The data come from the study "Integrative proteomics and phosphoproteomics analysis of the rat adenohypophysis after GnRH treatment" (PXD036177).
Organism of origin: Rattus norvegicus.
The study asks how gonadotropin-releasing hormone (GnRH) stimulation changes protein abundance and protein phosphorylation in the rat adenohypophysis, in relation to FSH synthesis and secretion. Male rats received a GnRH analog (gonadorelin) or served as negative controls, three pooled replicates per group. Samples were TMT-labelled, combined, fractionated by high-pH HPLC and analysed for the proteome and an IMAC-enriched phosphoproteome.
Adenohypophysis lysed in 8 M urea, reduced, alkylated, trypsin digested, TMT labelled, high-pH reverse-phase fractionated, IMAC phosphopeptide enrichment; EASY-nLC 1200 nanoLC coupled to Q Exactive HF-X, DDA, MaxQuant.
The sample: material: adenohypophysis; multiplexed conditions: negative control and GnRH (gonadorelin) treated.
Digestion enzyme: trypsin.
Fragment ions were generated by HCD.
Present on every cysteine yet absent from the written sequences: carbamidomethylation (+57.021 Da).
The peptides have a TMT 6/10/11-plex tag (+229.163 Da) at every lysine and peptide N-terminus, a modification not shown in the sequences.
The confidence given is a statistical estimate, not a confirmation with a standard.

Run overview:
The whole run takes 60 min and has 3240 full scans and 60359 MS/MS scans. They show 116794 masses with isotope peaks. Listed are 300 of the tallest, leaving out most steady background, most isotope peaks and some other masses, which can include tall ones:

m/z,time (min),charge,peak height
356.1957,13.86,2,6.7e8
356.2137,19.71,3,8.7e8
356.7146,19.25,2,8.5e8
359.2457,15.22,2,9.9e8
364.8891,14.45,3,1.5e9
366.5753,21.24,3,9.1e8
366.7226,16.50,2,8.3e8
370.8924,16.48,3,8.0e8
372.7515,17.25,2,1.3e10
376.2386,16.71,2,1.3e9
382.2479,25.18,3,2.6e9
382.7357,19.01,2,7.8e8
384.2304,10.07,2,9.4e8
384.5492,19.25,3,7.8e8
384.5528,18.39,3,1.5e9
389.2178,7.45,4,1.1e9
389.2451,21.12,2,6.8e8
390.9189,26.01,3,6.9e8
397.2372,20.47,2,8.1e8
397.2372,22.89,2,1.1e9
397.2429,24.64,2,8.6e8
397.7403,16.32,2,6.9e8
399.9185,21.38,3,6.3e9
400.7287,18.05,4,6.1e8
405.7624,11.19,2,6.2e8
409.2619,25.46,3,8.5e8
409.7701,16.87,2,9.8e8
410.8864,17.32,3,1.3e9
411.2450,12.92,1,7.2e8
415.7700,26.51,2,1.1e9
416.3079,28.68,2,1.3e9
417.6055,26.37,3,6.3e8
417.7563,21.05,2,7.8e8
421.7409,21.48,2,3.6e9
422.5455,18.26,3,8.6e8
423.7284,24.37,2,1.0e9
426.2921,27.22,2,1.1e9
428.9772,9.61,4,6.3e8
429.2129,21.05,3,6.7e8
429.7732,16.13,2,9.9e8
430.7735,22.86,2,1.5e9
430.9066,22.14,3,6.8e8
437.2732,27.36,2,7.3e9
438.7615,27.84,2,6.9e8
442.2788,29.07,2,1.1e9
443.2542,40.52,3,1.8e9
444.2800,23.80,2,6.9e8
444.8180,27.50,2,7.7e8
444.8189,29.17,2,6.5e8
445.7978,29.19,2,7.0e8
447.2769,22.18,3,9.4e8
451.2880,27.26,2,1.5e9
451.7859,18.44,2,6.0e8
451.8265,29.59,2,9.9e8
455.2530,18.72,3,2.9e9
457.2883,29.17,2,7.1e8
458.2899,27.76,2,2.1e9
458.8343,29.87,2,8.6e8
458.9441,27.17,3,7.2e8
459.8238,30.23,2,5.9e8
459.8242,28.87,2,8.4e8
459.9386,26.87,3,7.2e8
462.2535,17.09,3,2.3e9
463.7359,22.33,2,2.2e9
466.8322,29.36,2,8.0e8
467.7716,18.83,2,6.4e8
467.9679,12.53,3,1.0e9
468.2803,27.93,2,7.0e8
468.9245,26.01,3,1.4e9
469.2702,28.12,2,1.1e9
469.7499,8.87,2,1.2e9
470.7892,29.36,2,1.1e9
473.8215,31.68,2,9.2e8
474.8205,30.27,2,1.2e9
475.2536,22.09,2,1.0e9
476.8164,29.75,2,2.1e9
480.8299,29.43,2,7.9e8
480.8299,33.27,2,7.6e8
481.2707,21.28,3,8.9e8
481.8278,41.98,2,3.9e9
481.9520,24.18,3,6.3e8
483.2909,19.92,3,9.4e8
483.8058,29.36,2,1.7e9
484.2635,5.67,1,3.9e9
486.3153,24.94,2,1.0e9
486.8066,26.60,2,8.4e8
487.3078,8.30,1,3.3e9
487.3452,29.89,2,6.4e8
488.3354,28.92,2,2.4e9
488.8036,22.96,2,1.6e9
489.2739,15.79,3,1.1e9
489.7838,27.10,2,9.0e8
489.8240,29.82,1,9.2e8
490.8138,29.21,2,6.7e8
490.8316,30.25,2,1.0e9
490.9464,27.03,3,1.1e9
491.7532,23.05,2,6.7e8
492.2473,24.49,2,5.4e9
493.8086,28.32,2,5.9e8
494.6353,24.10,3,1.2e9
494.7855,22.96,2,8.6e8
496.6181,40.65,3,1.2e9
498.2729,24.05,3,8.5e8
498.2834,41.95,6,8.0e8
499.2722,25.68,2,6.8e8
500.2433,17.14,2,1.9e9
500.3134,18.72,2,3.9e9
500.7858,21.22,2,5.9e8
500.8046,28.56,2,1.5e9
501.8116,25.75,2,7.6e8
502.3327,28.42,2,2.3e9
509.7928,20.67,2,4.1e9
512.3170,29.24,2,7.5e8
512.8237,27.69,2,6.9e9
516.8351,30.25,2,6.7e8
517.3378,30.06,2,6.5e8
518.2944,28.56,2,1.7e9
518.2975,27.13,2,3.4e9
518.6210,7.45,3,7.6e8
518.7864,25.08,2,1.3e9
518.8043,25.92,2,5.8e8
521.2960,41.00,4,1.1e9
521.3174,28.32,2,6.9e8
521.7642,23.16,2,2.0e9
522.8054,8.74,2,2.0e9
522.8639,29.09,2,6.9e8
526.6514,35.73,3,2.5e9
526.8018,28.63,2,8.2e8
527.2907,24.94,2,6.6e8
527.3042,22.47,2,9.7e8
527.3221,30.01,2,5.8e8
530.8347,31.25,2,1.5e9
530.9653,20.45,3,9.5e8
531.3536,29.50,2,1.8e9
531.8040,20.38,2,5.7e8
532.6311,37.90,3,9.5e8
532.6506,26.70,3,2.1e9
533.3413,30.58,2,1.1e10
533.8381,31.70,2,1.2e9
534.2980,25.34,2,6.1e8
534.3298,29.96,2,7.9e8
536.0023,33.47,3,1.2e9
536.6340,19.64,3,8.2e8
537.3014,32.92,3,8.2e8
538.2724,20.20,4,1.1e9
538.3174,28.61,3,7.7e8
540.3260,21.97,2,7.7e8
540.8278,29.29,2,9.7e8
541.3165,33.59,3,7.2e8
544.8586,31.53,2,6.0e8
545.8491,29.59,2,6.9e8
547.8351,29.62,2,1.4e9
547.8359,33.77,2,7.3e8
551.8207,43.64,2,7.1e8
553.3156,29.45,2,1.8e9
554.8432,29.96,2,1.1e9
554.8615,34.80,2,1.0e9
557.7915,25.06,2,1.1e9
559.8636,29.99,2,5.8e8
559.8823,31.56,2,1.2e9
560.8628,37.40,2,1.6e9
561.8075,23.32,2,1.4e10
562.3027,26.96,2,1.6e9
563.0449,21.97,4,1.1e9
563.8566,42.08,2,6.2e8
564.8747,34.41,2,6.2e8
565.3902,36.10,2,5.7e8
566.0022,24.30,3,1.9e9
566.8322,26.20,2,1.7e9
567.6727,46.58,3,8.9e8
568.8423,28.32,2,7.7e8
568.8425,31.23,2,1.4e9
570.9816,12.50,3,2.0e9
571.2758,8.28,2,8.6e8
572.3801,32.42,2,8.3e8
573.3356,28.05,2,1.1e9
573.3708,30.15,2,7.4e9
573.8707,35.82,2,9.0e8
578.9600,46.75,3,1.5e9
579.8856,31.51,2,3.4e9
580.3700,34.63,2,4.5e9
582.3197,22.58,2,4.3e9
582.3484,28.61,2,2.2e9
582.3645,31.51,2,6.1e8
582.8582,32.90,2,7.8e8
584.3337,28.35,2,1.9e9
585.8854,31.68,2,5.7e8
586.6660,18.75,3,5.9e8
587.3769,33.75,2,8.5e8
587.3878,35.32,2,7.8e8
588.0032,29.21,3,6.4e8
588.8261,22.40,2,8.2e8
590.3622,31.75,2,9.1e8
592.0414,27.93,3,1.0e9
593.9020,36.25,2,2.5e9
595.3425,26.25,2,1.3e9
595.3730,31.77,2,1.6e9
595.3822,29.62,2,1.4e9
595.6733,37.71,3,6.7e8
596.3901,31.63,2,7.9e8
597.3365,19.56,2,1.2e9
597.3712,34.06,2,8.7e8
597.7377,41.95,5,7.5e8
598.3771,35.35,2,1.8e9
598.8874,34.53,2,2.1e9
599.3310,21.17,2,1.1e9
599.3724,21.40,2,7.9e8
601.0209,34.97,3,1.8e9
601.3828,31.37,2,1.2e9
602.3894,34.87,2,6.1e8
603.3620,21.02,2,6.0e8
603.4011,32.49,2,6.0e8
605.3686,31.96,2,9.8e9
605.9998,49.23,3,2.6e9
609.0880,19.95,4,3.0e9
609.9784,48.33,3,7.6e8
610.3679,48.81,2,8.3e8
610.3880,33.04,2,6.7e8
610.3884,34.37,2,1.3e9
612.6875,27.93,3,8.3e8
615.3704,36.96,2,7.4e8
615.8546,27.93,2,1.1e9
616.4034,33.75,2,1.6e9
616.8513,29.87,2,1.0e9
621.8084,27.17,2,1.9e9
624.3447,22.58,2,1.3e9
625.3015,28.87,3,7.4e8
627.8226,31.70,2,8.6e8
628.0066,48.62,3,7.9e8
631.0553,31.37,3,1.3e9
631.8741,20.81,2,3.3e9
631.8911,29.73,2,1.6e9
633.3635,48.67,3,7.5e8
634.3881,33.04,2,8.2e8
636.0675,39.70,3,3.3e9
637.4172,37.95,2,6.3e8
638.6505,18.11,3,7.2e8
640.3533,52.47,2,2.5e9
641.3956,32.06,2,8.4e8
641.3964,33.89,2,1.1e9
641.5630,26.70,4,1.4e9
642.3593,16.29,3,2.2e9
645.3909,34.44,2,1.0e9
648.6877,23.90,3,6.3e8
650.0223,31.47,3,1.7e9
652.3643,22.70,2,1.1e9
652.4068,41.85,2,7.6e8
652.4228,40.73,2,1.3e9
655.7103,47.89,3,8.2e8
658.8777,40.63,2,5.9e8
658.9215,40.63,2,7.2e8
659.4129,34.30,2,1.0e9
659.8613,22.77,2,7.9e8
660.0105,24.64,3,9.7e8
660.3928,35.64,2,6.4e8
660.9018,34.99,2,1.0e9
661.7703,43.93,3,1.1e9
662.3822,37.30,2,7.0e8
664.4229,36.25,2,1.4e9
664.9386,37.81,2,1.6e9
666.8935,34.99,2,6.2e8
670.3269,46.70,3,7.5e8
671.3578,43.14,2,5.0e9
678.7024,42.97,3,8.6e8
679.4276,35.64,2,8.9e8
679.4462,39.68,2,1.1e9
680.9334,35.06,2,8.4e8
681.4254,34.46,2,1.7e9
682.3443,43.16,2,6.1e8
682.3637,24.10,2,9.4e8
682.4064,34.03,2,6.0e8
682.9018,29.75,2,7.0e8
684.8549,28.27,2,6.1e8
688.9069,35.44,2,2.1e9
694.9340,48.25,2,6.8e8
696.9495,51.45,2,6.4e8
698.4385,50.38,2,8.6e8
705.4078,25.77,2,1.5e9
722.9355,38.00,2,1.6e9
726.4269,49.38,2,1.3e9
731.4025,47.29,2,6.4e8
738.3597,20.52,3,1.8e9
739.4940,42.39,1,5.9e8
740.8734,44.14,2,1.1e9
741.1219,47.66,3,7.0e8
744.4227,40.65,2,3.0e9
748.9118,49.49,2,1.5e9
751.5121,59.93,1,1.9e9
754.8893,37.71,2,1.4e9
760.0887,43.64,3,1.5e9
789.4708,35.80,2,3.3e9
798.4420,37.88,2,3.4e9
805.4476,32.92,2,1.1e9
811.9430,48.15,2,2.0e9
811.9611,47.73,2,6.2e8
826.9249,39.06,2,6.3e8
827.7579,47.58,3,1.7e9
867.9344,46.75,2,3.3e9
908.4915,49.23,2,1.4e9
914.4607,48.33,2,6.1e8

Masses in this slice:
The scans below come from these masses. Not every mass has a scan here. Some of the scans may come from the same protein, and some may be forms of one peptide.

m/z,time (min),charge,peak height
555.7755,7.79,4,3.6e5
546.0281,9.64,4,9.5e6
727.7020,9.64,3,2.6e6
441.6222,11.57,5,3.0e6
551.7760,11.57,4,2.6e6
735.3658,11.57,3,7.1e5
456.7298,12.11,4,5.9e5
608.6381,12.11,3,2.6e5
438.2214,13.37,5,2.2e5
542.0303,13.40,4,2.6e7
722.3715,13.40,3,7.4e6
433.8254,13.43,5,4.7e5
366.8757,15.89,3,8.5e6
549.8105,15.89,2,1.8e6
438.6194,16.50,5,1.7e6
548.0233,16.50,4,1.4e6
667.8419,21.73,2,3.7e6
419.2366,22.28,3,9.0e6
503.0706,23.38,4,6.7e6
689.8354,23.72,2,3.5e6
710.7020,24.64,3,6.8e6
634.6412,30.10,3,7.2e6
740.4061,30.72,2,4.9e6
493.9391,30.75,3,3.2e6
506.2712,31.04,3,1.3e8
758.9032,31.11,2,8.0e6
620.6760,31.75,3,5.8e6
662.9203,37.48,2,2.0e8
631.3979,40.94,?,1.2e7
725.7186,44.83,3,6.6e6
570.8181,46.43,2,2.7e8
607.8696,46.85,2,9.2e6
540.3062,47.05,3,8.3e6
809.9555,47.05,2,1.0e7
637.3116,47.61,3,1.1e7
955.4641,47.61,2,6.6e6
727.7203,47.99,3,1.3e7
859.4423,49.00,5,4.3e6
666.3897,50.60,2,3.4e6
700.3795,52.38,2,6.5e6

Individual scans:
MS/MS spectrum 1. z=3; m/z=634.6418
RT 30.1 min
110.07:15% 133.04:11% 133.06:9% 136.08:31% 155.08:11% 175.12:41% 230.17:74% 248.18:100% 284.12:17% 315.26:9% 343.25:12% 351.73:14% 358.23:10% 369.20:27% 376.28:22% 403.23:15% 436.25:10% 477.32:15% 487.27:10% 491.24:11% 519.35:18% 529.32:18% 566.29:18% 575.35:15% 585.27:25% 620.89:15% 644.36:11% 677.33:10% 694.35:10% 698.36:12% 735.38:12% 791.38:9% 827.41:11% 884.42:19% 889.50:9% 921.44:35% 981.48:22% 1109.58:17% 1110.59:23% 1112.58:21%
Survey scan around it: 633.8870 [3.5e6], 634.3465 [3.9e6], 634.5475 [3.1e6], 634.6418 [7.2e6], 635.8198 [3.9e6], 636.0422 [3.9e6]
Fragment ions: {"110.07": "Imm-H", "133.04": "Imm-C(cam)", "175.12": "y1", "230.17": "whole tag", "284.12": "int(ADP)", "315.26": "a1", "343.25": "b1", "369.20": "y3", "491.24": "y9++", "575.35": "b3", "585.27": "y5", "698.36": "y6", "735.38": "b4", "827.41": "y7", "884.42": "y8", "921.44": "b6", "981.48": "y9"}
Likeliest peptide: IMTCADPGEITN[Deamidated]GHR
P(correct): 0.98
Protein: Seizure 6-like protein 2 (Sez6l2, A6I9J3)

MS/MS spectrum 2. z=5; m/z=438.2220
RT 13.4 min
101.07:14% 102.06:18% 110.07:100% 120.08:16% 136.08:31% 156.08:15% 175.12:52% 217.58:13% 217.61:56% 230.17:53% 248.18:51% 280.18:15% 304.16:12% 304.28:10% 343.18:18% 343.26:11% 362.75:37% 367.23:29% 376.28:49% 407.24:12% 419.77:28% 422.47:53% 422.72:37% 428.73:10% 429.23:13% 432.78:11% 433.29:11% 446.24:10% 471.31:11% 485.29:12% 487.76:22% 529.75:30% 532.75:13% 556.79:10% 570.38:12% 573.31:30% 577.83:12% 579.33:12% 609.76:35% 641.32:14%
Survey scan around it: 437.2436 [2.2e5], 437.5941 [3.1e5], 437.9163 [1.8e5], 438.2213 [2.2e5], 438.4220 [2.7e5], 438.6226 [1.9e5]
Fragment ions: {"102.06": "Imm-E", "110.07": "Imm-H", "230.17": "whole tag", "280.18": "b3+++", "362.75": "b2++", "376.28": "y1", "419.77": "b3++", "485.29": "b4++", "529.75": "y7++", "556.79": "b5-NH3++", "609.76": "y8++"}
Likeliest peptide: KHNMCGDTEEEK with a sodium ion in place of a proton (+21.982 Da); the site is not settled
P(correct): 0.30
Protein: Glutathione S-transferase Mu 5 (Gstm5, Q9Z1B2), if the peptide is right

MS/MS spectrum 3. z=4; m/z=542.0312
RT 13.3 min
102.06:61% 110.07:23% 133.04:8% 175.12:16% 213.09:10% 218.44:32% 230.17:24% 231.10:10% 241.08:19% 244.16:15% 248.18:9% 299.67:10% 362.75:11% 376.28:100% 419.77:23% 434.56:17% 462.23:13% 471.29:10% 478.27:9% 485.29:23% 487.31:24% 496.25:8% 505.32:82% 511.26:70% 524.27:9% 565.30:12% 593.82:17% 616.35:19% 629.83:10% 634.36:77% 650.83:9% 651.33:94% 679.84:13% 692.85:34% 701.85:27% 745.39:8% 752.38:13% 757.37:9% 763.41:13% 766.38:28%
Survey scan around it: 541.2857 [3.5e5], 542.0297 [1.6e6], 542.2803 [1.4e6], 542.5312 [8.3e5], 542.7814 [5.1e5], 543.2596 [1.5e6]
Fragment ions: {"102.06": "Imm-E", "110.07": "Imm-H", "133.04": "Imm-C(cam)", "213.09": "int(TE-H2O)", "230.17": "whole tag", "231.10": "int(TE)", "244.16": "y2-H2O++", "362.75": "b2++", "376.28": "y1", "419.77": "b3++", "434.56": "b7+++", "485.29": "b4++", "487.31": "y2-H2O", "505.32": "y2", "565.30": "b5++", "593.82": "b6++", "616.35": "y3-H2O", "634.36": "y3", "651.33": "b7++", "692.85": "b8-H2O++", "701.85": "b8++", "745.39": "y4-H2O", "757.37": "b9-H2O++", "763.41": "y4", "766.38": "b9++"}
Likeliest peptide: KHNMCGDTEEEK
P(correct): 0.99
Protein: Glutathione S-transferase Mu 5 (Gstm5, Q9Z1B2)

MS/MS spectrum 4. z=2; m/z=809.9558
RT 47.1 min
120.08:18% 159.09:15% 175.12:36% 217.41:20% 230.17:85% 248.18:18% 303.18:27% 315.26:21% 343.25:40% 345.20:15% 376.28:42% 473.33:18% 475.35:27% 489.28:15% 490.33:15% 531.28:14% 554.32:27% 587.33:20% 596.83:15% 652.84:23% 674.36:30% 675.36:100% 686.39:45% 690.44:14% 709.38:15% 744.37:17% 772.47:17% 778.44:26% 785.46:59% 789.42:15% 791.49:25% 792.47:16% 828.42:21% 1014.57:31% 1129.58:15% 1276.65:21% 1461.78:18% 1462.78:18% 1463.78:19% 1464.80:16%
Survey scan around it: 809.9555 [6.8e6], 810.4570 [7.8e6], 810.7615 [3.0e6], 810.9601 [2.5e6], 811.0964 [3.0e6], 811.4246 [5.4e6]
Fragment ions: {"120.08": "Imm-F", "175.12": "y1", "230.17": "whole tag", "303.18": "y2", "315.26": "a1", "343.25": "b1", "490.33": "b2", "531.28": "y4", "690.44": "b4", "791.49": "b5", "828.42": "y7", "1129.58": "y10", "1276.65": "y11"}
Likeliest peptide: LFSLTPAEVEQR
P(correct): 0.99
Protein: Sorting nexin-17 (Snx17, Q6AYS6)

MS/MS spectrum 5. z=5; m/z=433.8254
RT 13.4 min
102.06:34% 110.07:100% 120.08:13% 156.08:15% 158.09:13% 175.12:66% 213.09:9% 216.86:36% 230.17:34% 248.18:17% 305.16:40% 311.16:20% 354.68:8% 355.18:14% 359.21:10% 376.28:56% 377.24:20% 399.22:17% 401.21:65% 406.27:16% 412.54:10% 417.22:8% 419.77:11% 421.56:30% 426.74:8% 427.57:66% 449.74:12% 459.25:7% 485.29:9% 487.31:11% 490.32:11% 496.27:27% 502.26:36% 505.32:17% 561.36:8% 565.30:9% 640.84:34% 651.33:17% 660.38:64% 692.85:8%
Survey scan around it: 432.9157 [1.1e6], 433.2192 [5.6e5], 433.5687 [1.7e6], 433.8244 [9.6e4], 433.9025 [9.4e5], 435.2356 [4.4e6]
Same neutral mass as scan 3, at another charge and at about the same time. Shared peaks include scan 3's b3++, b4++, b7++, y1 and y2.
Fragment ions: {"102.06": "Imm-E", "110.07": "Imm-H", "230.17": "whole tag", "376.28": "y1", "419.77": "b3++", "485.29": "b4++", "487.31": "y2-H2O", "505.32": "y2", "651.33": "b7++", "692.85": "b8-H2O++"}
Likeliest peptide: KHNMCGDTEEEK
P(correct): 0.99
Protein: Glutathione S-transferase Mu 5 (Gstm5, Q9Z1B2)

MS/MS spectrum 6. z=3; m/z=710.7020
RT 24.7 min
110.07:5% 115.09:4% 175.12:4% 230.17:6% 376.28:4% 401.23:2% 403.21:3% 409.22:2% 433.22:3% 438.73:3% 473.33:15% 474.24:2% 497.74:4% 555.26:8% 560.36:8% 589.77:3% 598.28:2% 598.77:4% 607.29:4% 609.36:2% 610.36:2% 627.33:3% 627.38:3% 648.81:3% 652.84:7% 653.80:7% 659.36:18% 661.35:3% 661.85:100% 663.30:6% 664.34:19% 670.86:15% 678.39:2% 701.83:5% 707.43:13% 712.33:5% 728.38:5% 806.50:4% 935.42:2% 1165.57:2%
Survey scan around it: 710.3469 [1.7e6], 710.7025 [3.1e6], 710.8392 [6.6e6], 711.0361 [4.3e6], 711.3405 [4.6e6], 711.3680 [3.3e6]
Fragment ions: {"110.07": "Imm-H", "230.17": "whole tag", "376.28": "y1", "401.23": "b2", "433.22": "b6++", "473.33": "y2", "497.74": "b7++", "555.26": "b8++", "560.36": "y3", "589.77": "b9-H2O++", "598.77": "b9++", "627.33": "b4", "653.80": "b10-H2O++", "707.43": "y4", "712.33": "b11++", "728.38": "b5", "806.50": "y5"}
Likeliest peptide: GNPETHEDSQVFSPK
P(correct): 0.99
Protein: Zinc finger CCCH type containing 13 (Zc3h13, E9PSN4)

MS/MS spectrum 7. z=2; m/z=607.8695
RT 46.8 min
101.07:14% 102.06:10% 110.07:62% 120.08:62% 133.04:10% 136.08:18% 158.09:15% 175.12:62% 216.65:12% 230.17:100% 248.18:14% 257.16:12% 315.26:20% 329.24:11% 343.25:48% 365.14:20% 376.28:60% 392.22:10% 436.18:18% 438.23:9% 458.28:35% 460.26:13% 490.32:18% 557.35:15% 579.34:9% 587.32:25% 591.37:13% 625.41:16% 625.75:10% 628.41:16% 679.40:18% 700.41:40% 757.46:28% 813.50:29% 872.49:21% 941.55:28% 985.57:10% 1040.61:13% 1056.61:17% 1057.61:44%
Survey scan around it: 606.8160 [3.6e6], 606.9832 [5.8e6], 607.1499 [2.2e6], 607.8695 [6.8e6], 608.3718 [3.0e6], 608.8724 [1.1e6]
Fragment ions: {"101.07": "Imm-Q", "102.06": "Imm-E", "158.09": "y1-NH3", "175.12": "y1", "230.17": "whole tag", "257.16": "y2-NH3", "315.26": "a1", "343.25": "b1", "458.28": "b2", "587.32": "b3", "628.41": "y5", "700.41": "b4", "757.46": "y6", "813.50": "b5", "872.49": "y7", "941.55": "b6", "1040.61": "b7"}
Likeliest peptide: LN[Deamidated]EILQVR
P(correct): 0.99
Protein: Eukaryotic translation initiation factor 3 subunit C (Eif3c, B5DFC8)

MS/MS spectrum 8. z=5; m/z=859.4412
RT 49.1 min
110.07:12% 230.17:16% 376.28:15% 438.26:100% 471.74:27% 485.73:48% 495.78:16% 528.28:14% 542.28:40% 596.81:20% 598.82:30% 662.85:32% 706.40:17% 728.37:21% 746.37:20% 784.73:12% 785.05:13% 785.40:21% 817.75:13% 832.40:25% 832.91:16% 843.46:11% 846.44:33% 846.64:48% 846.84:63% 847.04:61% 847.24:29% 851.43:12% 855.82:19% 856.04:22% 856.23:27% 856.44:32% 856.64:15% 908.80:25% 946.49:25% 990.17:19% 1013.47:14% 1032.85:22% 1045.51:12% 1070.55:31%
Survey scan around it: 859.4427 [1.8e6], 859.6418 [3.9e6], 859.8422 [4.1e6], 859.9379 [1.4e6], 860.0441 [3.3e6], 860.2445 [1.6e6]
Fragment ions: {"110.07": "Imm-H", "230.17": "whole tag", "376.28": "y1", "438.26": "y5++", "485.73": "b6++", "495.78": "y6++", "542.28": "b7++", "596.81": "y8++", "598.82": "b8++", "662.85": "b9++", "728.37": "b10++", "784.73": "y17+++", "817.75": "y18+++", "832.40": "y13++", "846.44": "prec-CH4SO^5", "846.64": "prec-CH4SO^5 isotope", "846.84": "prec-CH4SO^5 2nd isotope", "847.04": "prec-CH4SO^5 3rd isotope", "908.80": "y20+++", "946.49": "y21+++", "990.17": "y22+++", "1032.85": "y23+++", "1070.55": "y24+++"}
Likeliest peptide: DVM[Oxidation]QNHLLQMLCLVAMEKPASTDSDDVRDEK isolated at M+1
P(correct): 0.90
Protein: Glucose-6-phosphate 1-dehydrogenase (G6pdx, P05370)

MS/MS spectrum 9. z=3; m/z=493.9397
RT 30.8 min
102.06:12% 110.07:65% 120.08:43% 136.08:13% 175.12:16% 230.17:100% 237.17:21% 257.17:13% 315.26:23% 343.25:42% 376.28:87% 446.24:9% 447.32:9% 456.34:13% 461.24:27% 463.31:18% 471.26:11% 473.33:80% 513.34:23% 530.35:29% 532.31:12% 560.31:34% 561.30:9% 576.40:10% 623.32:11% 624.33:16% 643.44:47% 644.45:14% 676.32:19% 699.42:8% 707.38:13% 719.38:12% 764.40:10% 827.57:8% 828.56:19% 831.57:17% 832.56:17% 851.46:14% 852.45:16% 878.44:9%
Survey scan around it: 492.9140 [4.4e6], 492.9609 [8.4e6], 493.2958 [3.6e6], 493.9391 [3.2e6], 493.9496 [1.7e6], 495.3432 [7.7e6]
Fragment ions: {"102.06": "Imm-E", "120.08": "Imm-F", "230.17": "whole tag", "237.17": "y2++", "376.28": "y1", "461.24": "b2", "473.33": "y2", "532.31": "a3", "560.31": "b3", "707.38": "b4", "764.40": "b5", "878.44": "b6"}
Likeliest peptide: ACVFGNEPK
P(correct): 0.99
Protein: Adenosine 3'-phospho 5'-phosphosulfate transporter 1 (Slc35b2, F7FLA1)

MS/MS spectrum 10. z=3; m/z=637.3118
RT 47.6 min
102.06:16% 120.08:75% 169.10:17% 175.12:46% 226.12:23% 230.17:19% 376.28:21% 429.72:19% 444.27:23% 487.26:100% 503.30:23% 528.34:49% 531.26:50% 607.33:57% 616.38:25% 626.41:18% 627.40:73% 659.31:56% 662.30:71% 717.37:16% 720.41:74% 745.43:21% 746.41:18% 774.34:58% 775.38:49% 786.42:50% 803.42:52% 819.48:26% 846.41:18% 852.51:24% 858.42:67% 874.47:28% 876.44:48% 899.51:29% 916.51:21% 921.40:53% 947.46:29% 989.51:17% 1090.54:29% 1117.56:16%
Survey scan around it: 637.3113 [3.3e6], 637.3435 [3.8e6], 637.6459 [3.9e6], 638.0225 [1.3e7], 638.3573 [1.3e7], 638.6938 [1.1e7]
Fragment ions: {"102.06": "Imm-E", "120.08": "Imm-F", "175.12": "y1", "230.17": "whole tag", "487.26": "y5", "531.26": "b3", "659.31": "y7", "662.30": "b4", "774.34": "y8", "775.38": "b5", "858.42": "b6-H2O", "876.44": "b6", "921.40": "y9", "989.51": "b7"}
Likeliest peptide: EGDMLTLFDGDGPSAR
P(correct): 0.99
Protein: Seizure 6-like protein 2 (Sez6l2, A6I9J3)
Likely also present: QGIVPAGLTENELWR (3+, m/z 638.02): b3 528.34, b4 627.40, y5 717.37, y6 846.41, b7 852.51, y7 947.46, y9 1117.56

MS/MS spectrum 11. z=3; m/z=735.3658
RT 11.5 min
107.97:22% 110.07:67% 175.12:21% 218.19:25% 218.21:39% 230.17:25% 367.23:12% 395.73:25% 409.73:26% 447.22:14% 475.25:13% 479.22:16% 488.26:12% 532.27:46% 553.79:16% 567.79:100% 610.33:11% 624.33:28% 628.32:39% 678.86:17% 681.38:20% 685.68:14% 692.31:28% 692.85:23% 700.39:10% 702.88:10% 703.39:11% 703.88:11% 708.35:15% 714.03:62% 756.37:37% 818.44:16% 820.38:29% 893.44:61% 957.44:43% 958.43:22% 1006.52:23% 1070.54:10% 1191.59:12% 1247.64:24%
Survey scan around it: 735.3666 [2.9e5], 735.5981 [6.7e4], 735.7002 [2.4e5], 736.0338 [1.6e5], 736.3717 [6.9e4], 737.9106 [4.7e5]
Fragment ions: {"110.07": "Imm-H", "175.12": "y1", "230.17": "whole tag", "367.23": "b1", "409.73": "b5++", "475.25": "b6++", "479.22": "y8++", "488.26": "y4", "532.27": "b7++", "567.79": "b8++", "624.33": "b9++", "628.32": "y6-CH4SO", "681.38": "b4", "692.31": "y6", "714.03": "prec-CH4SO+++", "756.37": "y7-CH4SO", "818.44": "b5", "820.38": "y7", "893.44": "y8-CH4SO", "957.44": "y8", "1006.52": "y9-CH4SO", "1191.59": "y11-CH4SO", "1247.64": "b9"}
Likeliest peptide: HLNSHMNALHQGM[Oxidation]QANR
P(correct): 0.99
Protein: Glucose-6-phosphate 1-dehydrogenase (G6pdx, P05370)

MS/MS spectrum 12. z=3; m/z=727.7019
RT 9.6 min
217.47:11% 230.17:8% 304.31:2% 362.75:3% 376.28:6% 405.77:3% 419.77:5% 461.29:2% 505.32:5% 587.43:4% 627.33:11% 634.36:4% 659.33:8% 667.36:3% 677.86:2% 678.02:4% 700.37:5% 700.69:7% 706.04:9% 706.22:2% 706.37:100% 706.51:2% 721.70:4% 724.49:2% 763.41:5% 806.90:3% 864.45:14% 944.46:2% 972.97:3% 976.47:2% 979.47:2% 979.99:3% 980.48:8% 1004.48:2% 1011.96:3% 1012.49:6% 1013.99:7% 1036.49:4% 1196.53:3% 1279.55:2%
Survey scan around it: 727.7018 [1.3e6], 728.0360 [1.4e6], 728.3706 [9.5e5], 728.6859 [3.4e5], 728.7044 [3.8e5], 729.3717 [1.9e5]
Compared with scan 3, this peptide measures about 15.99 Da heavier. The peaks in common include scan 3's b2++, b3++, y1, y2, y3 and y4. Shifted by that mass, divided by the ion's charge: scan 3's b7++ to 659.33.
Fragment ions: {"230.17": "whole tag", "362.75": "b2++", "376.28": "y1", "419.77": "b3++", "505.32": "y2", "587.43": "b1", "634.36": "y3", "659.33": "b7++", "706.37": "prec-CH4SO+++", "721.70": "prec-H2O+++", "724.49": "b2", "763.41": "y4", "864.45": "y5", "979.47": "y6", "1036.49": "y7", "1196.53": "y8"}
Likeliest peptide: KHNM[Oxidation]CGDTEEEK
P(correct): 0.99
Protein: Glutathione S-transferase Mu 5 (Gstm5, Q9Z1B2)

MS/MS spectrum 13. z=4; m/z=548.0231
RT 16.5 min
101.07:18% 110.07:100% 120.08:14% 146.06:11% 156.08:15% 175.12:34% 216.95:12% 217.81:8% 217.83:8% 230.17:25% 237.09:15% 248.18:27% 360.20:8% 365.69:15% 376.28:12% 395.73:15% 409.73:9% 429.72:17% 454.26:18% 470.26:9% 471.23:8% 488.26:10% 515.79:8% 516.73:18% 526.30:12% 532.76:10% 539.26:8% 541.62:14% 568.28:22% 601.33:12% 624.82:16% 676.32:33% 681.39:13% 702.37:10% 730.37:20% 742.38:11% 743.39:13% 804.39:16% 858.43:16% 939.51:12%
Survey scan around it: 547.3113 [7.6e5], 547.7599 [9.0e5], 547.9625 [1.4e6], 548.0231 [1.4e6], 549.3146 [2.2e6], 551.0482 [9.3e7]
Compared with scan 11, this peptide measures about 15.01 Da lighter. Shared peaks include scan 11's b4, b5++, y1 and y4.
Fragment ions: {"101.07": "Imm-Q", "110.07": "Imm-H", "175.12": "y1", "230.17": "whole tag", "360.20": "y3", "409.73": "b5++", "471.23": "y8++", "488.26": "y4", "532.76": "b7++", "568.28": "b8++", "624.82": "b9++", "676.32": "y6", "681.39": "b4", "804.39": "y7"}
Likeliest peptide: HLNSHMN[Deamidated]ALHQGMQANR
P(correct): 0.90
Protein: Glucose-6-phosphate 1-dehydrogenase (G6pdx, P05370)

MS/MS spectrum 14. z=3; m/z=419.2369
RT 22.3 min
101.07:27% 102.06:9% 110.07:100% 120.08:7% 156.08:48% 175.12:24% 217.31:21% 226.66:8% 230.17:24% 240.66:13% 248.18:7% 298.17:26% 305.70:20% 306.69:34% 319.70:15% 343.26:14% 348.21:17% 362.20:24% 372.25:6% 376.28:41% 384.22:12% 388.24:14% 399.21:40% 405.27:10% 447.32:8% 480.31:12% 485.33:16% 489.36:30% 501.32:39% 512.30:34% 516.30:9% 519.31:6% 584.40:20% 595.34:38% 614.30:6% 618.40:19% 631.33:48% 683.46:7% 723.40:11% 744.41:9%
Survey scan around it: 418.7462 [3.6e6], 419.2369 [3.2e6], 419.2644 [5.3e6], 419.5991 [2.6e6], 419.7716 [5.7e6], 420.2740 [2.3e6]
Fragment ions: {"101.07": "Imm-Q", "110.07": "Imm-H", "175.12": "y1", "230.17": "whole tag", "388.24": "b2", "399.21": "y3", "512.30": "y4", "516.30": "b3", "614.30": "b4-NH3", "631.33": "b4", "744.41": "b5"}
Likeliest peptide: SAQDLLSHR
P(correct): 0.99
Protein: Zinc finger CCCH type containing 13 (Zc3h13, E9PSN4)

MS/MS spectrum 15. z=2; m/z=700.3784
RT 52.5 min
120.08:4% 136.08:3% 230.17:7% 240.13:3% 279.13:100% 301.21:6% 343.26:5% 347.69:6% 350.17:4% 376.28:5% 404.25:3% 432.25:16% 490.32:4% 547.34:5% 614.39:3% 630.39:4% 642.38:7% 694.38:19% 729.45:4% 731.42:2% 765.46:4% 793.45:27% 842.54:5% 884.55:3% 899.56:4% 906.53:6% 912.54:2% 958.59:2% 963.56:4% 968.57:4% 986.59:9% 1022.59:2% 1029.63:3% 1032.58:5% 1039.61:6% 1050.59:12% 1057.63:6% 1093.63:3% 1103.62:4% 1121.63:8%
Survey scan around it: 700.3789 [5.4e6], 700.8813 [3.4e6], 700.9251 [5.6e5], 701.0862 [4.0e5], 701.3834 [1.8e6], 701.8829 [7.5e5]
Fragment ions: {"120.08": "Imm-F", "136.08": "Imm-Y", "230.17": "whole tag", "279.13": "y2", "343.26": "b1", "350.17": "y3", "490.32": "b2", "547.34": "b3", "630.39": "b4-CH4SO", "694.38": "b4", "729.45": "b5-CH4SO", "765.46": "a5", "793.45": "b5", "842.54": "b6-CH4SO", "899.56": "b7-CH4SO", "906.53": "b6", "963.56": "b7", "986.59": "b8-CH4SO", "1022.59": "a8", "1032.58": "b8-H2O", "1050.59": "b8", "1057.63": "b9-CH4SO", "1093.63": "a9", "1103.62": "b9-H2O", "1121.63": "b9"}
Likeliest peptide: LFGM[Oxidation]VLGSAPY
P(correct): 0.99
Protein: MICOS complex subunit Mic60 (Immt, Q3KR86)

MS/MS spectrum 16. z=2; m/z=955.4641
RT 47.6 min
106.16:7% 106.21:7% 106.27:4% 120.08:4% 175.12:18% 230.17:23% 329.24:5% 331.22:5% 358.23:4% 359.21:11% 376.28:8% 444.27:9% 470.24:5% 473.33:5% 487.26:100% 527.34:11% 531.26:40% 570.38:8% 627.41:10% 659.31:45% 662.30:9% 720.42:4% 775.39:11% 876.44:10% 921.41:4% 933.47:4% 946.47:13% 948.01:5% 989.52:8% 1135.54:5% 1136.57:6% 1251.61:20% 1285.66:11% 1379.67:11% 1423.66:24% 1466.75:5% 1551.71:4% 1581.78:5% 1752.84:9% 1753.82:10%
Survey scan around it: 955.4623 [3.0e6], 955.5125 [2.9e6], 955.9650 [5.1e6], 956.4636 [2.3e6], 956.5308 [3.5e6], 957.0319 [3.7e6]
Same neutral mass as scan 10, at another charge and at about the same time. Recurring here: scan 10's b4, b5, b6, b7, y1, y5, y7 and y9.
Fragment ions: {"120.08": "Imm-F", "175.12": "y1", "230.17": "whole tag", "331.22": "a1", "359.21": "b1", "470.24": "y5-NH3", "487.26": "y5", "531.26": "b3", "659.31": "y7", "662.30": "b4", "775.39": "b5", "876.44": "b6", "921.41": "y9", "989.52": "b7", "1135.54": "y11", "1251.61": "b9", "1379.67": "y13", "1423.66": "b11", "1551.71": "y15"}
Likeliest peptide: EGDMLTLFDGDGPSAR
P(correct): 0.99
Protein: Seizure 6-like protein 2 (Sez6l2, A6I9J3)

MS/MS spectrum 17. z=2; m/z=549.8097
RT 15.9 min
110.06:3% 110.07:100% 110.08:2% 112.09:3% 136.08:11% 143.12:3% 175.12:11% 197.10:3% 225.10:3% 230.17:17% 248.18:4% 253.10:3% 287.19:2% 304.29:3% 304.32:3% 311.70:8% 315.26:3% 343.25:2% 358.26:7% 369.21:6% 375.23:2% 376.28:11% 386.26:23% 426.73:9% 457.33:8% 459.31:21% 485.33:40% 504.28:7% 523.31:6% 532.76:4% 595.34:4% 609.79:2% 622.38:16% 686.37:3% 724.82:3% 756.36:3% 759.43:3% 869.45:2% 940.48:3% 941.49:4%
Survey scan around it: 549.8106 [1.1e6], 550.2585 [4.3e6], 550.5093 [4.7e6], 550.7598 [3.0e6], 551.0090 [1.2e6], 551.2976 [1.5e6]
Fragment ions: {"110.07": "Imm-H", "112.09": "Imm-R-NH3", "175.12": "y1", "230.17": "whole tag", "315.26": "a1", "343.25": "b1", "375.23": "y3", "504.28": "y4", "595.34": "b3", "756.36": "y6"}
Likeliest peptide: IHDELSR
P(correct): 0.85
Protein: Leucine repeat adapter protein 25 (Fam89b, Q566R4)

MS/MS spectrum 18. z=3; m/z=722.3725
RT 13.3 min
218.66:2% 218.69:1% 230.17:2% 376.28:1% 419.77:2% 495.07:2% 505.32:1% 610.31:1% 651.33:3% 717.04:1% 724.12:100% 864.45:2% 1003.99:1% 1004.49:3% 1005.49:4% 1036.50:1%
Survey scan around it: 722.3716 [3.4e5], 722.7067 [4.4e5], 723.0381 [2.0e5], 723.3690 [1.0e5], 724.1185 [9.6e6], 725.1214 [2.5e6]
Same neutral mass as scan 3, in a different charge state and at about the same time. Shared peaks include scan 3's b3++, b7++, y1 and y2.
Fragment ions: {"230.17": "whole tag", "376.28": "y1", "419.77": "b3++", "505.32": "y2", "651.33": "b7++", "864.45": "y5", "1036.50": "y7"}
Likeliest peptide: KHNMCGDTEEEK
P(correct): 0.90
Protein: Glutathione S-transferase Mu 5 (Gstm5, Q9Z1B2)

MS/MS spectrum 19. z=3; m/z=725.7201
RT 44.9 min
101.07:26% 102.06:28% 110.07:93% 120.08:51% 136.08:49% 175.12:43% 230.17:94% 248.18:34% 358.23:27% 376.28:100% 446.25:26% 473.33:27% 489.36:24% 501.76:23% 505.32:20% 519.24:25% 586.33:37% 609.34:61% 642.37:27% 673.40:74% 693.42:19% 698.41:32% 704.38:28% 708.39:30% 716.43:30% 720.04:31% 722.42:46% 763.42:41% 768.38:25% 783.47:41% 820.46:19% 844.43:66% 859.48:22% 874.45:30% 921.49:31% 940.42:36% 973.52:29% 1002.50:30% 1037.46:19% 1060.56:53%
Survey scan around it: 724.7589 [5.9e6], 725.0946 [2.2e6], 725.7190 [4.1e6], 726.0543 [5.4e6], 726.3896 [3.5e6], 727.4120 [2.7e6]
Fragment ions: {"101.07": "Imm-Q", "110.07": "Imm-H", "120.08": "Imm-F", "175.12": "y1", "230.17": "whole tag", "586.33": "b3", "609.34": "y5", "720.04": "prec-NH3+++", "722.42": "y6", "859.48": "y7", "874.45": "b6", "973.52": "y8", "1002.50": "b7", "1060.56": "y9"}
Likeliest peptide: DLQSSNQLSNHISSLFR
P(correct): 0.99
Protein: Glucose-6-phosphate 1-dehydrogenase (G6pdx, P05370)

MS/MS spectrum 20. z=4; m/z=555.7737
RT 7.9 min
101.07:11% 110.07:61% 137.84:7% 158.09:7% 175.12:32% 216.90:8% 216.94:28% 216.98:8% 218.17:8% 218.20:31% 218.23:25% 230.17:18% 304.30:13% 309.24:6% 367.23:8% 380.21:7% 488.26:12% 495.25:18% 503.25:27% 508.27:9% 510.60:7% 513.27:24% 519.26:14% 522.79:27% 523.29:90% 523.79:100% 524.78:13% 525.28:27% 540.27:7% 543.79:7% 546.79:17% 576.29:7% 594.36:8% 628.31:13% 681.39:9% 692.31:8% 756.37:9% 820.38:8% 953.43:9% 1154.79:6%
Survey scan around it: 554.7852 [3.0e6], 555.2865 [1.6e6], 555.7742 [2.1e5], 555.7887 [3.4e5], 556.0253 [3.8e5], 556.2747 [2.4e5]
Against scan 11, this peptide measures about 15.99 Da heavier. The peaks in common include that scan's b1, b4, y1, y4, y6 and y7. Shifted by that mass, divided by the ion's charge: scan 11's b7++ to 540.27.
Fragment ions: {"101.07": "Imm-Q", "110.07": "Imm-H", "158.09": "y1-NH3", "175.12": "y1", "230.17": "whole tag", "367.23": "b1", "488.26": "y4", "540.27": "b7++", "594.36": "b3", "628.31": "y11++", "681.39": "b4", "692.31": "y6", "756.37": "b11-NH3++", "820.38": "y7"}
Likeliest peptide: HLNSHM[Oxidation]NALHQGM[Oxidation]QANR
P(correct): 0.99
Protein: Glucose-6-phosphate 1-dehydrogenase (G6pdx, P05370)

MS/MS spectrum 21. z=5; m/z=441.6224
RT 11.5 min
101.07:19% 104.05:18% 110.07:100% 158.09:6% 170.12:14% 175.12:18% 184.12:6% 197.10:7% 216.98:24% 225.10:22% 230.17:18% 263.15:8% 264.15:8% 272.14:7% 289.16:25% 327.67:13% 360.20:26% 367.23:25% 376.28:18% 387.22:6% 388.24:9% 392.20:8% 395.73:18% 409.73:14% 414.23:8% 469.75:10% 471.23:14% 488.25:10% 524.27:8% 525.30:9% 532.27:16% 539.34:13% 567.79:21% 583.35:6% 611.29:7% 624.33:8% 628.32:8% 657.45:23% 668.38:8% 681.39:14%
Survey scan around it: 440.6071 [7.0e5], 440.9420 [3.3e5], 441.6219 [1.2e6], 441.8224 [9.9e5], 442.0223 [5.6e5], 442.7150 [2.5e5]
The same neutral mass as scan 11, in a different charge state and at about the same time. The peaks in common include scan 11's b1, b4, b5++, b7++, b8++, b9++, y1 and y4.
Fragment ions: {"101.07": "Imm-Q", "104.05": "Imm-M", "110.07": "Imm-H", "158.09": "y1-NH3", "175.12": "y1", "184.12": "b1++", "197.10": "int(SH-CO)", "225.10": "int(SH)", "230.17": "whole tag", "272.14": "y2-NH3", "289.16": "y2", "360.20": "y3", "367.23": "b1", "409.73": "b5++", "471.23": "y4-NH3", "488.25": "y4", "532.27": "b7++", "567.79": "b8++", "624.33": "b9++", "628.32": "y6-CH4SO", "681.39": "b4"}
Likeliest peptide: HLNSHMNALHQGM[Oxidation]QANR
P(correct): 0.98
Protein: Glucose-6-phosphate 1-dehydrogenase (G6pdx, P05370)

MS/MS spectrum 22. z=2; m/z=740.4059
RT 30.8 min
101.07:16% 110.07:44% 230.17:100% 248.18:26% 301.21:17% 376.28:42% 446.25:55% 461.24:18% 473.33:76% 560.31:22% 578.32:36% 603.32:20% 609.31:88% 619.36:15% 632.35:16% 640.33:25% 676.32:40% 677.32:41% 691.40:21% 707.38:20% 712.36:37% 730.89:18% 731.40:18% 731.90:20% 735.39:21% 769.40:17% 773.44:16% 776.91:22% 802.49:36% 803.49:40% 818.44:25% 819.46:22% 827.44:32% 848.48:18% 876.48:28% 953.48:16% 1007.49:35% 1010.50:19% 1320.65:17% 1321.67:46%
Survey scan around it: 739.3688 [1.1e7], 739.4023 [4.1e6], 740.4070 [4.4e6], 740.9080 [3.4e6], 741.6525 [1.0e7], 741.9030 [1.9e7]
The same neutral mass as scan 9, at another charge and at about the same time. Shared peaks include that scan's b2, b3, b4, y1 and y2.
Fragment ions: {"230.17": "whole tag", "301.21": "b1", "376.28": "y1", "461.24": "b2", "473.33": "y2", "560.31": "b3", "707.38": "b4", "731.40": "prec-H2O++", "731.90": "prec-NH3++", "773.44": "y5", "1007.49": "b7"}
Likeliest peptide: ACVFGNEPK
P(correct): 0.99
Protein: Adenosine 3'-phospho 5'-phosphosulfate transporter 1 (Slc35b2, F7FLA1)

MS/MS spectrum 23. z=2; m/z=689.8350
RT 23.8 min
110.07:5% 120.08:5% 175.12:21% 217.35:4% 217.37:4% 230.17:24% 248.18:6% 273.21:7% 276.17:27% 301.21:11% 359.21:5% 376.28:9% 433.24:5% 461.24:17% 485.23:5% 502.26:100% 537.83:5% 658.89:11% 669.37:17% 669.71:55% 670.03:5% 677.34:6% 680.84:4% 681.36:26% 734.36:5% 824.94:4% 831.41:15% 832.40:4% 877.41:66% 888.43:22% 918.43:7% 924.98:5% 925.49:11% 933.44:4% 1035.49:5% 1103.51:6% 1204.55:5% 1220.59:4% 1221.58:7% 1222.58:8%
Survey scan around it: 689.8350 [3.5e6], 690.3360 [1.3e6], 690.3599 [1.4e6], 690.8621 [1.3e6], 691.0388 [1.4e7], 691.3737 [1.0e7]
Fragment ions: {"120.08": "Imm-F", "175.12": "y1", "230.17": "whole tag", "273.21": "a1", "276.17": "y2", "301.21": "b1", "433.24": "a2", "461.24": "b2", "485.23": "y4-NH3", "502.26": "y4", "680.84": "prec-H2O++", "877.41": "b6", "918.43": "y8", "1103.51": "b8", "1204.55": "b9"}
Likeliest peptide: ACPGFDPETR
P(correct): 0.98
Protein: Type II inositol 1,4,5-trisphosphate 5-phosphatase (Inpp5b, D4A2N2)

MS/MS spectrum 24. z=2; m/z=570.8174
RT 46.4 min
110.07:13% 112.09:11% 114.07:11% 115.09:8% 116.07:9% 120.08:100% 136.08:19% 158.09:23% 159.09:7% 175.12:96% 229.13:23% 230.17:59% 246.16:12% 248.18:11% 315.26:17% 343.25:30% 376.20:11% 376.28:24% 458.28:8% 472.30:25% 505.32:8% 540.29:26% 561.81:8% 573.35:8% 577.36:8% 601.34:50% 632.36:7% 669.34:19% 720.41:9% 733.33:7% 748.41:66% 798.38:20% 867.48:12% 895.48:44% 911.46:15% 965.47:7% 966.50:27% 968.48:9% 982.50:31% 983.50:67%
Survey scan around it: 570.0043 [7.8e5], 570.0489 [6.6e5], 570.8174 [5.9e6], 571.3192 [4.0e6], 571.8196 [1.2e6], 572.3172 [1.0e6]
Fragment ions: {"112.09": "Imm-R-NH3", "120.08": "Imm-F", "158.09": "y1-NH3", "175.12": "y1", "229.13": "y2-NH3", "230.17": "whole tag", "246.16": "y2", "315.26": "a1", "343.25": "b1", "376.20": "y3-NH3", "472.30": "b2", "540.29": "y4", "561.81": "prec-H2O++", "573.35": "a3", "601.34": "b3", "669.34": "y5", "720.41": "a4", "748.41": "b4", "798.38": "y6", "867.48": "a5", "895.48": "b5"}
Likeliest peptide: LEEFFAR
P(correct): 0.99
Protein: Glucose-6-phosphate 1-dehydrogenase (G6pdx, P05370)

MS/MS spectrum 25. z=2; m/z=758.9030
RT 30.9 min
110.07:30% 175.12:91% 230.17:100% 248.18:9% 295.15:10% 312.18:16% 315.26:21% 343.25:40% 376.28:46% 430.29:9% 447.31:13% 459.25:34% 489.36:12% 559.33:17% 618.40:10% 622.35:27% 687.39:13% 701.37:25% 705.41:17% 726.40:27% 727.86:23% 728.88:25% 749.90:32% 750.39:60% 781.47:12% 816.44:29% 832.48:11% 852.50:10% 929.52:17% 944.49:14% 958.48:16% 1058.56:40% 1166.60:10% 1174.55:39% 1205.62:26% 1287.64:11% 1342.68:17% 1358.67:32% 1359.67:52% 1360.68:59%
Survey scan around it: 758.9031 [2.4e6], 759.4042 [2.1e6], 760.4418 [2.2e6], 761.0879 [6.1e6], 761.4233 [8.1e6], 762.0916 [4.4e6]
Fragment ions: {"110.07": "Imm-H", "175.12": "y1", "230.17": "whole tag", "295.15": "y2-NH3", "312.18": "y2", "315.26": "a1", "343.25": "b1", "430.29": "b2", "459.25": "y3", "559.33": "b3", "687.39": "b4", "701.37": "y5", "749.90": "prec-H2O++", "750.39": "prec-NH3++", "816.44": "b5", "929.52": "b6", "958.48": "y7", "1058.56": "b7", "1174.55": "y9", "1205.62": "b8", "1342.68": "b9"}
Likeliest peptide: LSEQELEFHR
P(correct): 0.99
Protein: MICOS complex subunit Mic60 (Immt, Q3KR86)

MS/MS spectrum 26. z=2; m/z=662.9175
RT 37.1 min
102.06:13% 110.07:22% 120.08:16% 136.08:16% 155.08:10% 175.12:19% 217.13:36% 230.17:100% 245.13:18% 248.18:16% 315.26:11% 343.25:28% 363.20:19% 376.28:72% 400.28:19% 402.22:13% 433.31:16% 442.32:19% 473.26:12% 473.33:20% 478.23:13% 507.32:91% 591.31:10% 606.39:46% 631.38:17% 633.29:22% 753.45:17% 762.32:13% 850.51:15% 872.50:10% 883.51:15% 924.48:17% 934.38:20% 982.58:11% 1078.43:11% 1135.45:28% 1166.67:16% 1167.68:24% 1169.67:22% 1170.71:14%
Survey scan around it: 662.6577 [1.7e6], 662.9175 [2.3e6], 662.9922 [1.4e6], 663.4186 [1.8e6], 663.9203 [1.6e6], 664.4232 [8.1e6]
Fragment ions: {"136.08": "Imm-Y", "230.17": "whole tag", "315.26": "a1", "343.25": "b1", "376.28": "y1", "442.32": "b2", "883.51": "y6", "982.58": "y7"}
Likeliest peptide: LVSSGIYK
P(correct): 0.90
Protein: Anoctamin (Ano6, A0A8I6AA94)

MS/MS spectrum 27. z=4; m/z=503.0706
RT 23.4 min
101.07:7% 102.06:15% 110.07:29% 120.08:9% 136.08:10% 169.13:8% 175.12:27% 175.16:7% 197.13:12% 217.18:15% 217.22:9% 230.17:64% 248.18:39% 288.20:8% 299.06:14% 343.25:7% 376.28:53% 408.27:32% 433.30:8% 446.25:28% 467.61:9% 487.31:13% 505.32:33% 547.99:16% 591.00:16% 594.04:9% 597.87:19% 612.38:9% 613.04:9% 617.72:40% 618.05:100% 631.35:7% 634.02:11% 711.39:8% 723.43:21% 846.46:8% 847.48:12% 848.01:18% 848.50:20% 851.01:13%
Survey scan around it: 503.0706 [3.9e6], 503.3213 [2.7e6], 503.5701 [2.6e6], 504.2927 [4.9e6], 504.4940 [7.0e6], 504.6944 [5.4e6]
Fragment ions: {"136.08": "Imm-Y", "230.17": "whole tag", "343.25": "b1", "376.28": "y1", "408.27": "b3++", "597.87": "y6++", "723.43": "y4"}
Likeliest peptide: LKDNKPSYK
P(correct): 0.98
Protein: Pescadillo homolog (Pes1, Q3B8N8)

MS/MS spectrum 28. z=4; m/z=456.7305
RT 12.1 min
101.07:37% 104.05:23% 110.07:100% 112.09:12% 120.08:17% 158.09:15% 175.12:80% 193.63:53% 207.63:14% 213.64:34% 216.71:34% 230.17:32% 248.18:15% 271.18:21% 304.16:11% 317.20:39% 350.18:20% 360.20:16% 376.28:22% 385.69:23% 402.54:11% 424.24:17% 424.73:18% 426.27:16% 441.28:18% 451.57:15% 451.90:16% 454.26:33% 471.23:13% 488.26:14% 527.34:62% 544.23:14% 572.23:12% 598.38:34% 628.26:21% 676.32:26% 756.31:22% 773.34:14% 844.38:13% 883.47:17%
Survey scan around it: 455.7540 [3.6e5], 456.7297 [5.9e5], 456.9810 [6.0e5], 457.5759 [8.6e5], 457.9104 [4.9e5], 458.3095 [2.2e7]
Compared with scan 13, the neutral mass is about 365.17 Da lighter. The peaks in common include scan 13's y1, y3, y4, y6 and y8++. Shifted by that mass, divided by the ion's charge: scan 13's b7++ to 350.18 (b4++ here), b8++ to 385.69 (b5++ here).
Fragment ions: {"101.07": "Imm-Q", "104.05": "Imm-M", "110.07": "Imm-H", "112.09": "Imm-R-NH3", "158.09": "y1-NH3", "175.12": "y1", "230.17": "whole tag", "317.20": "b1", "350.18": "b4++", "360.20": "y3", "385.69": "b5++", "402.54": "b9+++", "426.27": "a2", "454.26": "b2", "471.23": "y8++", "488.26": "y4", "676.32": "y6", "883.47": "b6"}
Likeliest peptide: SHMNALHQGMQANR
P(correct): 0.99
Protein: Glucose-6-phosphate 1-dehydrogenase (G6pdx, P05370)

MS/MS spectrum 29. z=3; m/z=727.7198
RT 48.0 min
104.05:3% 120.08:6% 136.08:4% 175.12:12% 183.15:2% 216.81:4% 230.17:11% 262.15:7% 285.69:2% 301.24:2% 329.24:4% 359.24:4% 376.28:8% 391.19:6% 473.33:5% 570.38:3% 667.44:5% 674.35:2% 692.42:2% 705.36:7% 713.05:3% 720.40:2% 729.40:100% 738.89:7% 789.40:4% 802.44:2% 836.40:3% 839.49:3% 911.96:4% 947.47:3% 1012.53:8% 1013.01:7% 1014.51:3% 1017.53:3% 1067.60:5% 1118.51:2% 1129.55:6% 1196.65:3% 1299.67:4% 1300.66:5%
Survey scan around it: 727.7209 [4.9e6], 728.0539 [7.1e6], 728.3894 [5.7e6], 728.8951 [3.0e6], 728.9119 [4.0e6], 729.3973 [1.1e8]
Fragment ions: nothing assigned
Likeliest peptide: no peptide assigned

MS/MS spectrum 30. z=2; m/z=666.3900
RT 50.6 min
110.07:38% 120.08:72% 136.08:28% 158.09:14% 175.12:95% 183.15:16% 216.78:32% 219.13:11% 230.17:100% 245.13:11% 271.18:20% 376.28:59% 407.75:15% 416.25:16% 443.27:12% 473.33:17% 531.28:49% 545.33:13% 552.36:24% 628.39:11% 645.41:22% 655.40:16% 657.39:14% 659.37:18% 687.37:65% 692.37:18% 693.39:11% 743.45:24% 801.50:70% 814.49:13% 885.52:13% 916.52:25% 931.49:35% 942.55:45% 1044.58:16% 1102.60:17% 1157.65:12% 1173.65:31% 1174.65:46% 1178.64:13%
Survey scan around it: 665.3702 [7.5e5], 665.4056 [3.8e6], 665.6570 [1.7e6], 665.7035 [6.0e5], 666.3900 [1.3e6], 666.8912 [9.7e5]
Fragment ions: {"120.08": "Imm-F", "158.09": "y1-NH3", "175.12": "y1", "230.17": "whole tag", "245.13": "int(PF)", "271.18": "y2-NH3", "416.25": "b1", "531.28": "b2", "628.39": "y5-NH3", "645.41": "y5", "659.37": "a4", "687.37": "b4", "801.50": "y7", "916.52": "y8", "931.49": "b6", "1044.58": "b7", "1157.65": "b8"}
Likeliest peptide: WDGVPFILR
P(correct): 0.99
Protein: Glucose-6-phosphate 1-dehydrogenase (G6pdx, P05370)

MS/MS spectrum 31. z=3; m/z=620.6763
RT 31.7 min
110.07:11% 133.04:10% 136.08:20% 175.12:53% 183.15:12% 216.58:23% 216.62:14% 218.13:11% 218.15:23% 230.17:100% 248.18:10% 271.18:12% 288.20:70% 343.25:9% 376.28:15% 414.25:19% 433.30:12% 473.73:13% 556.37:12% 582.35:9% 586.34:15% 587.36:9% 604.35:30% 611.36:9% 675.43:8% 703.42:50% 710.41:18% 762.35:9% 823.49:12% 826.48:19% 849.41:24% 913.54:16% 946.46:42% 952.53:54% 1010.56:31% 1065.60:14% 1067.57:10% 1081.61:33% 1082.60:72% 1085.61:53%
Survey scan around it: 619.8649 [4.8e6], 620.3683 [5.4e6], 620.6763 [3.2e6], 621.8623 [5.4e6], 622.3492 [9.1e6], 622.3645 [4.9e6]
Fragment ions: {"175.12": "y1", "230.17": "whole tag", "473.73": "y10++", "586.34": "b4-H2O", "604.35": "b4", "703.42": "b5", "849.41": "y9", "946.46": "y10"}
Likeliest peptide: VTSSVPLPSGGTSTPSR isolated at M+1
P(correct): 0.90
Protein: Sorting nexin-17 (Snx17, Q6AYS6)

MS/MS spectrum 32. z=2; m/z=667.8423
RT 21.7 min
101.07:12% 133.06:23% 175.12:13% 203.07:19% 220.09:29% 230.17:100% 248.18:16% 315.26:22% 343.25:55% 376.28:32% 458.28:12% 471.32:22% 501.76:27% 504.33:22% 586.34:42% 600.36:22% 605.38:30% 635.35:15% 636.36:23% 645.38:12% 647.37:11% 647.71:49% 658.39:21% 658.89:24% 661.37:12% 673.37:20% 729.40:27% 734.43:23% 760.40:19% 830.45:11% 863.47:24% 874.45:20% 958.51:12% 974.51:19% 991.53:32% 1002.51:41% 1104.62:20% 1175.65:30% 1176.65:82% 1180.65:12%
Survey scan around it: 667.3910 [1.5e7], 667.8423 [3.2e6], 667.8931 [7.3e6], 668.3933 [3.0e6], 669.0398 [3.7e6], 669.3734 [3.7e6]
Compared with scan 19, the neutral mass is about 840.47 Da lighter. The peaks in common include scan 19's b3, b6 and b7. Moved by the same mass: that scan's y9 to 220.09 (y2 here).
Fragment ions: {"101.07": "Imm-Q", "133.06": "y1", "203.07": "y2-NH3", "220.09": "y2", "230.17": "whole tag", "458.28": "b2", "586.34": "b3", "645.38": "a4", "673.37": "b4", "760.40": "b5", "874.45": "b6", "974.51": "a7", "1002.51": "b7"}
Likeliest peptide: DLQSSNQLSN
P(correct): 0.95
Protein: Glucose-6-phosphate 1-dehydrogenase (G6pdx, P05370)

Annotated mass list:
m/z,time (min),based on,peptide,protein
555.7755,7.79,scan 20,HLNSHM[Oxidation]NALHQGM[Oxidation]QANR,G6pdx
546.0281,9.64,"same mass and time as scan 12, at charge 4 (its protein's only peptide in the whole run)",KHNM[Oxidation]CGDTEEEK,Gstm5 (rests on one peptide)
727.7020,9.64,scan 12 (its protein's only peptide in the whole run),KHNM[Oxidation]CGDTEEEK,Gstm5 (rests on one peptide)
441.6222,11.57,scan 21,HLNSHMNALHQGM[Oxidation]QANR,G6pdx
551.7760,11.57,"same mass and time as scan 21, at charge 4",HLNSHMNALHQGM[Oxidation]QANR,G6pdx
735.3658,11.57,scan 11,HLNSHMNALHQGM[Oxidation]QANR,G6pdx
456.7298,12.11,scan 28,SHMNALHQGMQANR,G6pdx
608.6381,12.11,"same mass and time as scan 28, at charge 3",SHMNALHQGMQANR,G6pdx
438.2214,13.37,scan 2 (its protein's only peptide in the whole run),"KHNMCGDTEEEK and a sodium ion in place of a proton (+21.982 Da), position not fixed by the fragments (only a guess)","Gstm5, if the peptide is right (rests on one peptide)"
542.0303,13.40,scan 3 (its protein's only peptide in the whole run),KHNMCGDTEEEK,Gstm5 (rests on one peptide)
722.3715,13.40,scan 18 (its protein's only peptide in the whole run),KHNMCGDTEEEK,Gstm5 (rests on one peptide)
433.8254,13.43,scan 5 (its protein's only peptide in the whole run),KHNMCGDTEEEK,Gstm5 (rests on one peptide)
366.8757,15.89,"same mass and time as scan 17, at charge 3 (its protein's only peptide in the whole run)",IHDELSR,Fam89b (rests on one peptide)
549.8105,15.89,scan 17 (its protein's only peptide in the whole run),IHDELSR,Fam89b (rests on one peptide)
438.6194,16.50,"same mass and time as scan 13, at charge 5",HLNSHMN[Deamidated]ALHQGMQANR,G6pdx
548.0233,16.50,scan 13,HLNSHMN[Deamidated]ALHQGMQANR,G6pdx
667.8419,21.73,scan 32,DLQSSNQLSN,G6pdx
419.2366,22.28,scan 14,SAQDLLSHR,Zc3h13
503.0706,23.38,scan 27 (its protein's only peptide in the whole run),LKDNKPSYK,Pes1 (rests on one peptide)
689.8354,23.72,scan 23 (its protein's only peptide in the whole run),ACPGFDPETR,Inpp5b (rests on one peptide)
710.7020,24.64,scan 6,GNPETHEDSQVFSPK,Zc3h13
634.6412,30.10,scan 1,IMTCADPGEITN[Deamidated]GHR,Sez6l2
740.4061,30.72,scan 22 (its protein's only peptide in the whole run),ACVFGNEPK,Slc35b2 (rests on one peptide)
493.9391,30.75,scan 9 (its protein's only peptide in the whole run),ACVFGNEPK,Slc35b2 (rests on one peptide)
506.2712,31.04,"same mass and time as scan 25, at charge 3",LSEQELEFHR,Immt
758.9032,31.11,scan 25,LSEQELEFHR,Immt
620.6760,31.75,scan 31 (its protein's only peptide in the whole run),VTSSVPLPSGGTSTPSR isolated at M+1,Snx17 (rests on one peptide)
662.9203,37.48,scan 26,LVSSGIYK,Ano6
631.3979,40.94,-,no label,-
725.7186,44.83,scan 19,DLQSSNQLSNHISSLFR,G6pdx
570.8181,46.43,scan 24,LEEFFAR,G6pdx
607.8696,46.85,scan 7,LN[Deamidated]EILQVR,Eif3c
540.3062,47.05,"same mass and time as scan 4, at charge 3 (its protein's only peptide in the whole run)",LFSLTPAEVEQR,Snx17 (rests on one peptide)
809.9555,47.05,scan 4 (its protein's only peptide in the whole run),LFSLTPAEVEQR,Snx17 (rests on one peptide)
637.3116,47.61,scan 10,EGDMLTLFDGDGPSAR,Sez6l2
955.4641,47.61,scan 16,EGDMLTLFDGDGPSAR,Sez6l2
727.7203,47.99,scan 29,no label,-
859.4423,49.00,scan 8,DVM[Oxidation]QNHLLQMLCLVAMEKPASTDSDDVRDEK isolated at M+1,G6pdx
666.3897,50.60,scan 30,WDGVPFILR,G6pdx
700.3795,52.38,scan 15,LFGM[Oxidation]VLGSAPY,Immt

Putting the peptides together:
- Scans 1, 10 and 16: 2 peptides of Seizure 6-like protein 2 (Sez6l2, A6I9J3). These scans cover residues 576-591 and 702-716 of its 923 residues.
- Scans 4 and 31: 2 peptides of Sorting nexin-17 (Snx17, Q6AYS6). These scans cover residues 64-75 and 323-339 of its 470 residues.
- Scans 6 and 14: 2 peptides of Zinc finger CCCH type containing 13 (Zc3h13, E9PSN4). These scans cover residues 1007-1015 and 1055-1069 of its 1728 residues.
- Scans 8, 11, 13, 19, 20, 21, 24, 28, 30 and 32: 7 peptides of Glucose-6-phosphate 1-dehydrogenase (G6pdx, P05370). These scans cover residues 98-104, 120-136, 176-192, 258-288 and 349-357 of its 515 residues.
- Scans 15 and 25: 2 peptides of MICOS complex subunit Mic60 (Immt, Q3KR86). These scans cover residues 85-95 and 469-478 of its 609 residues.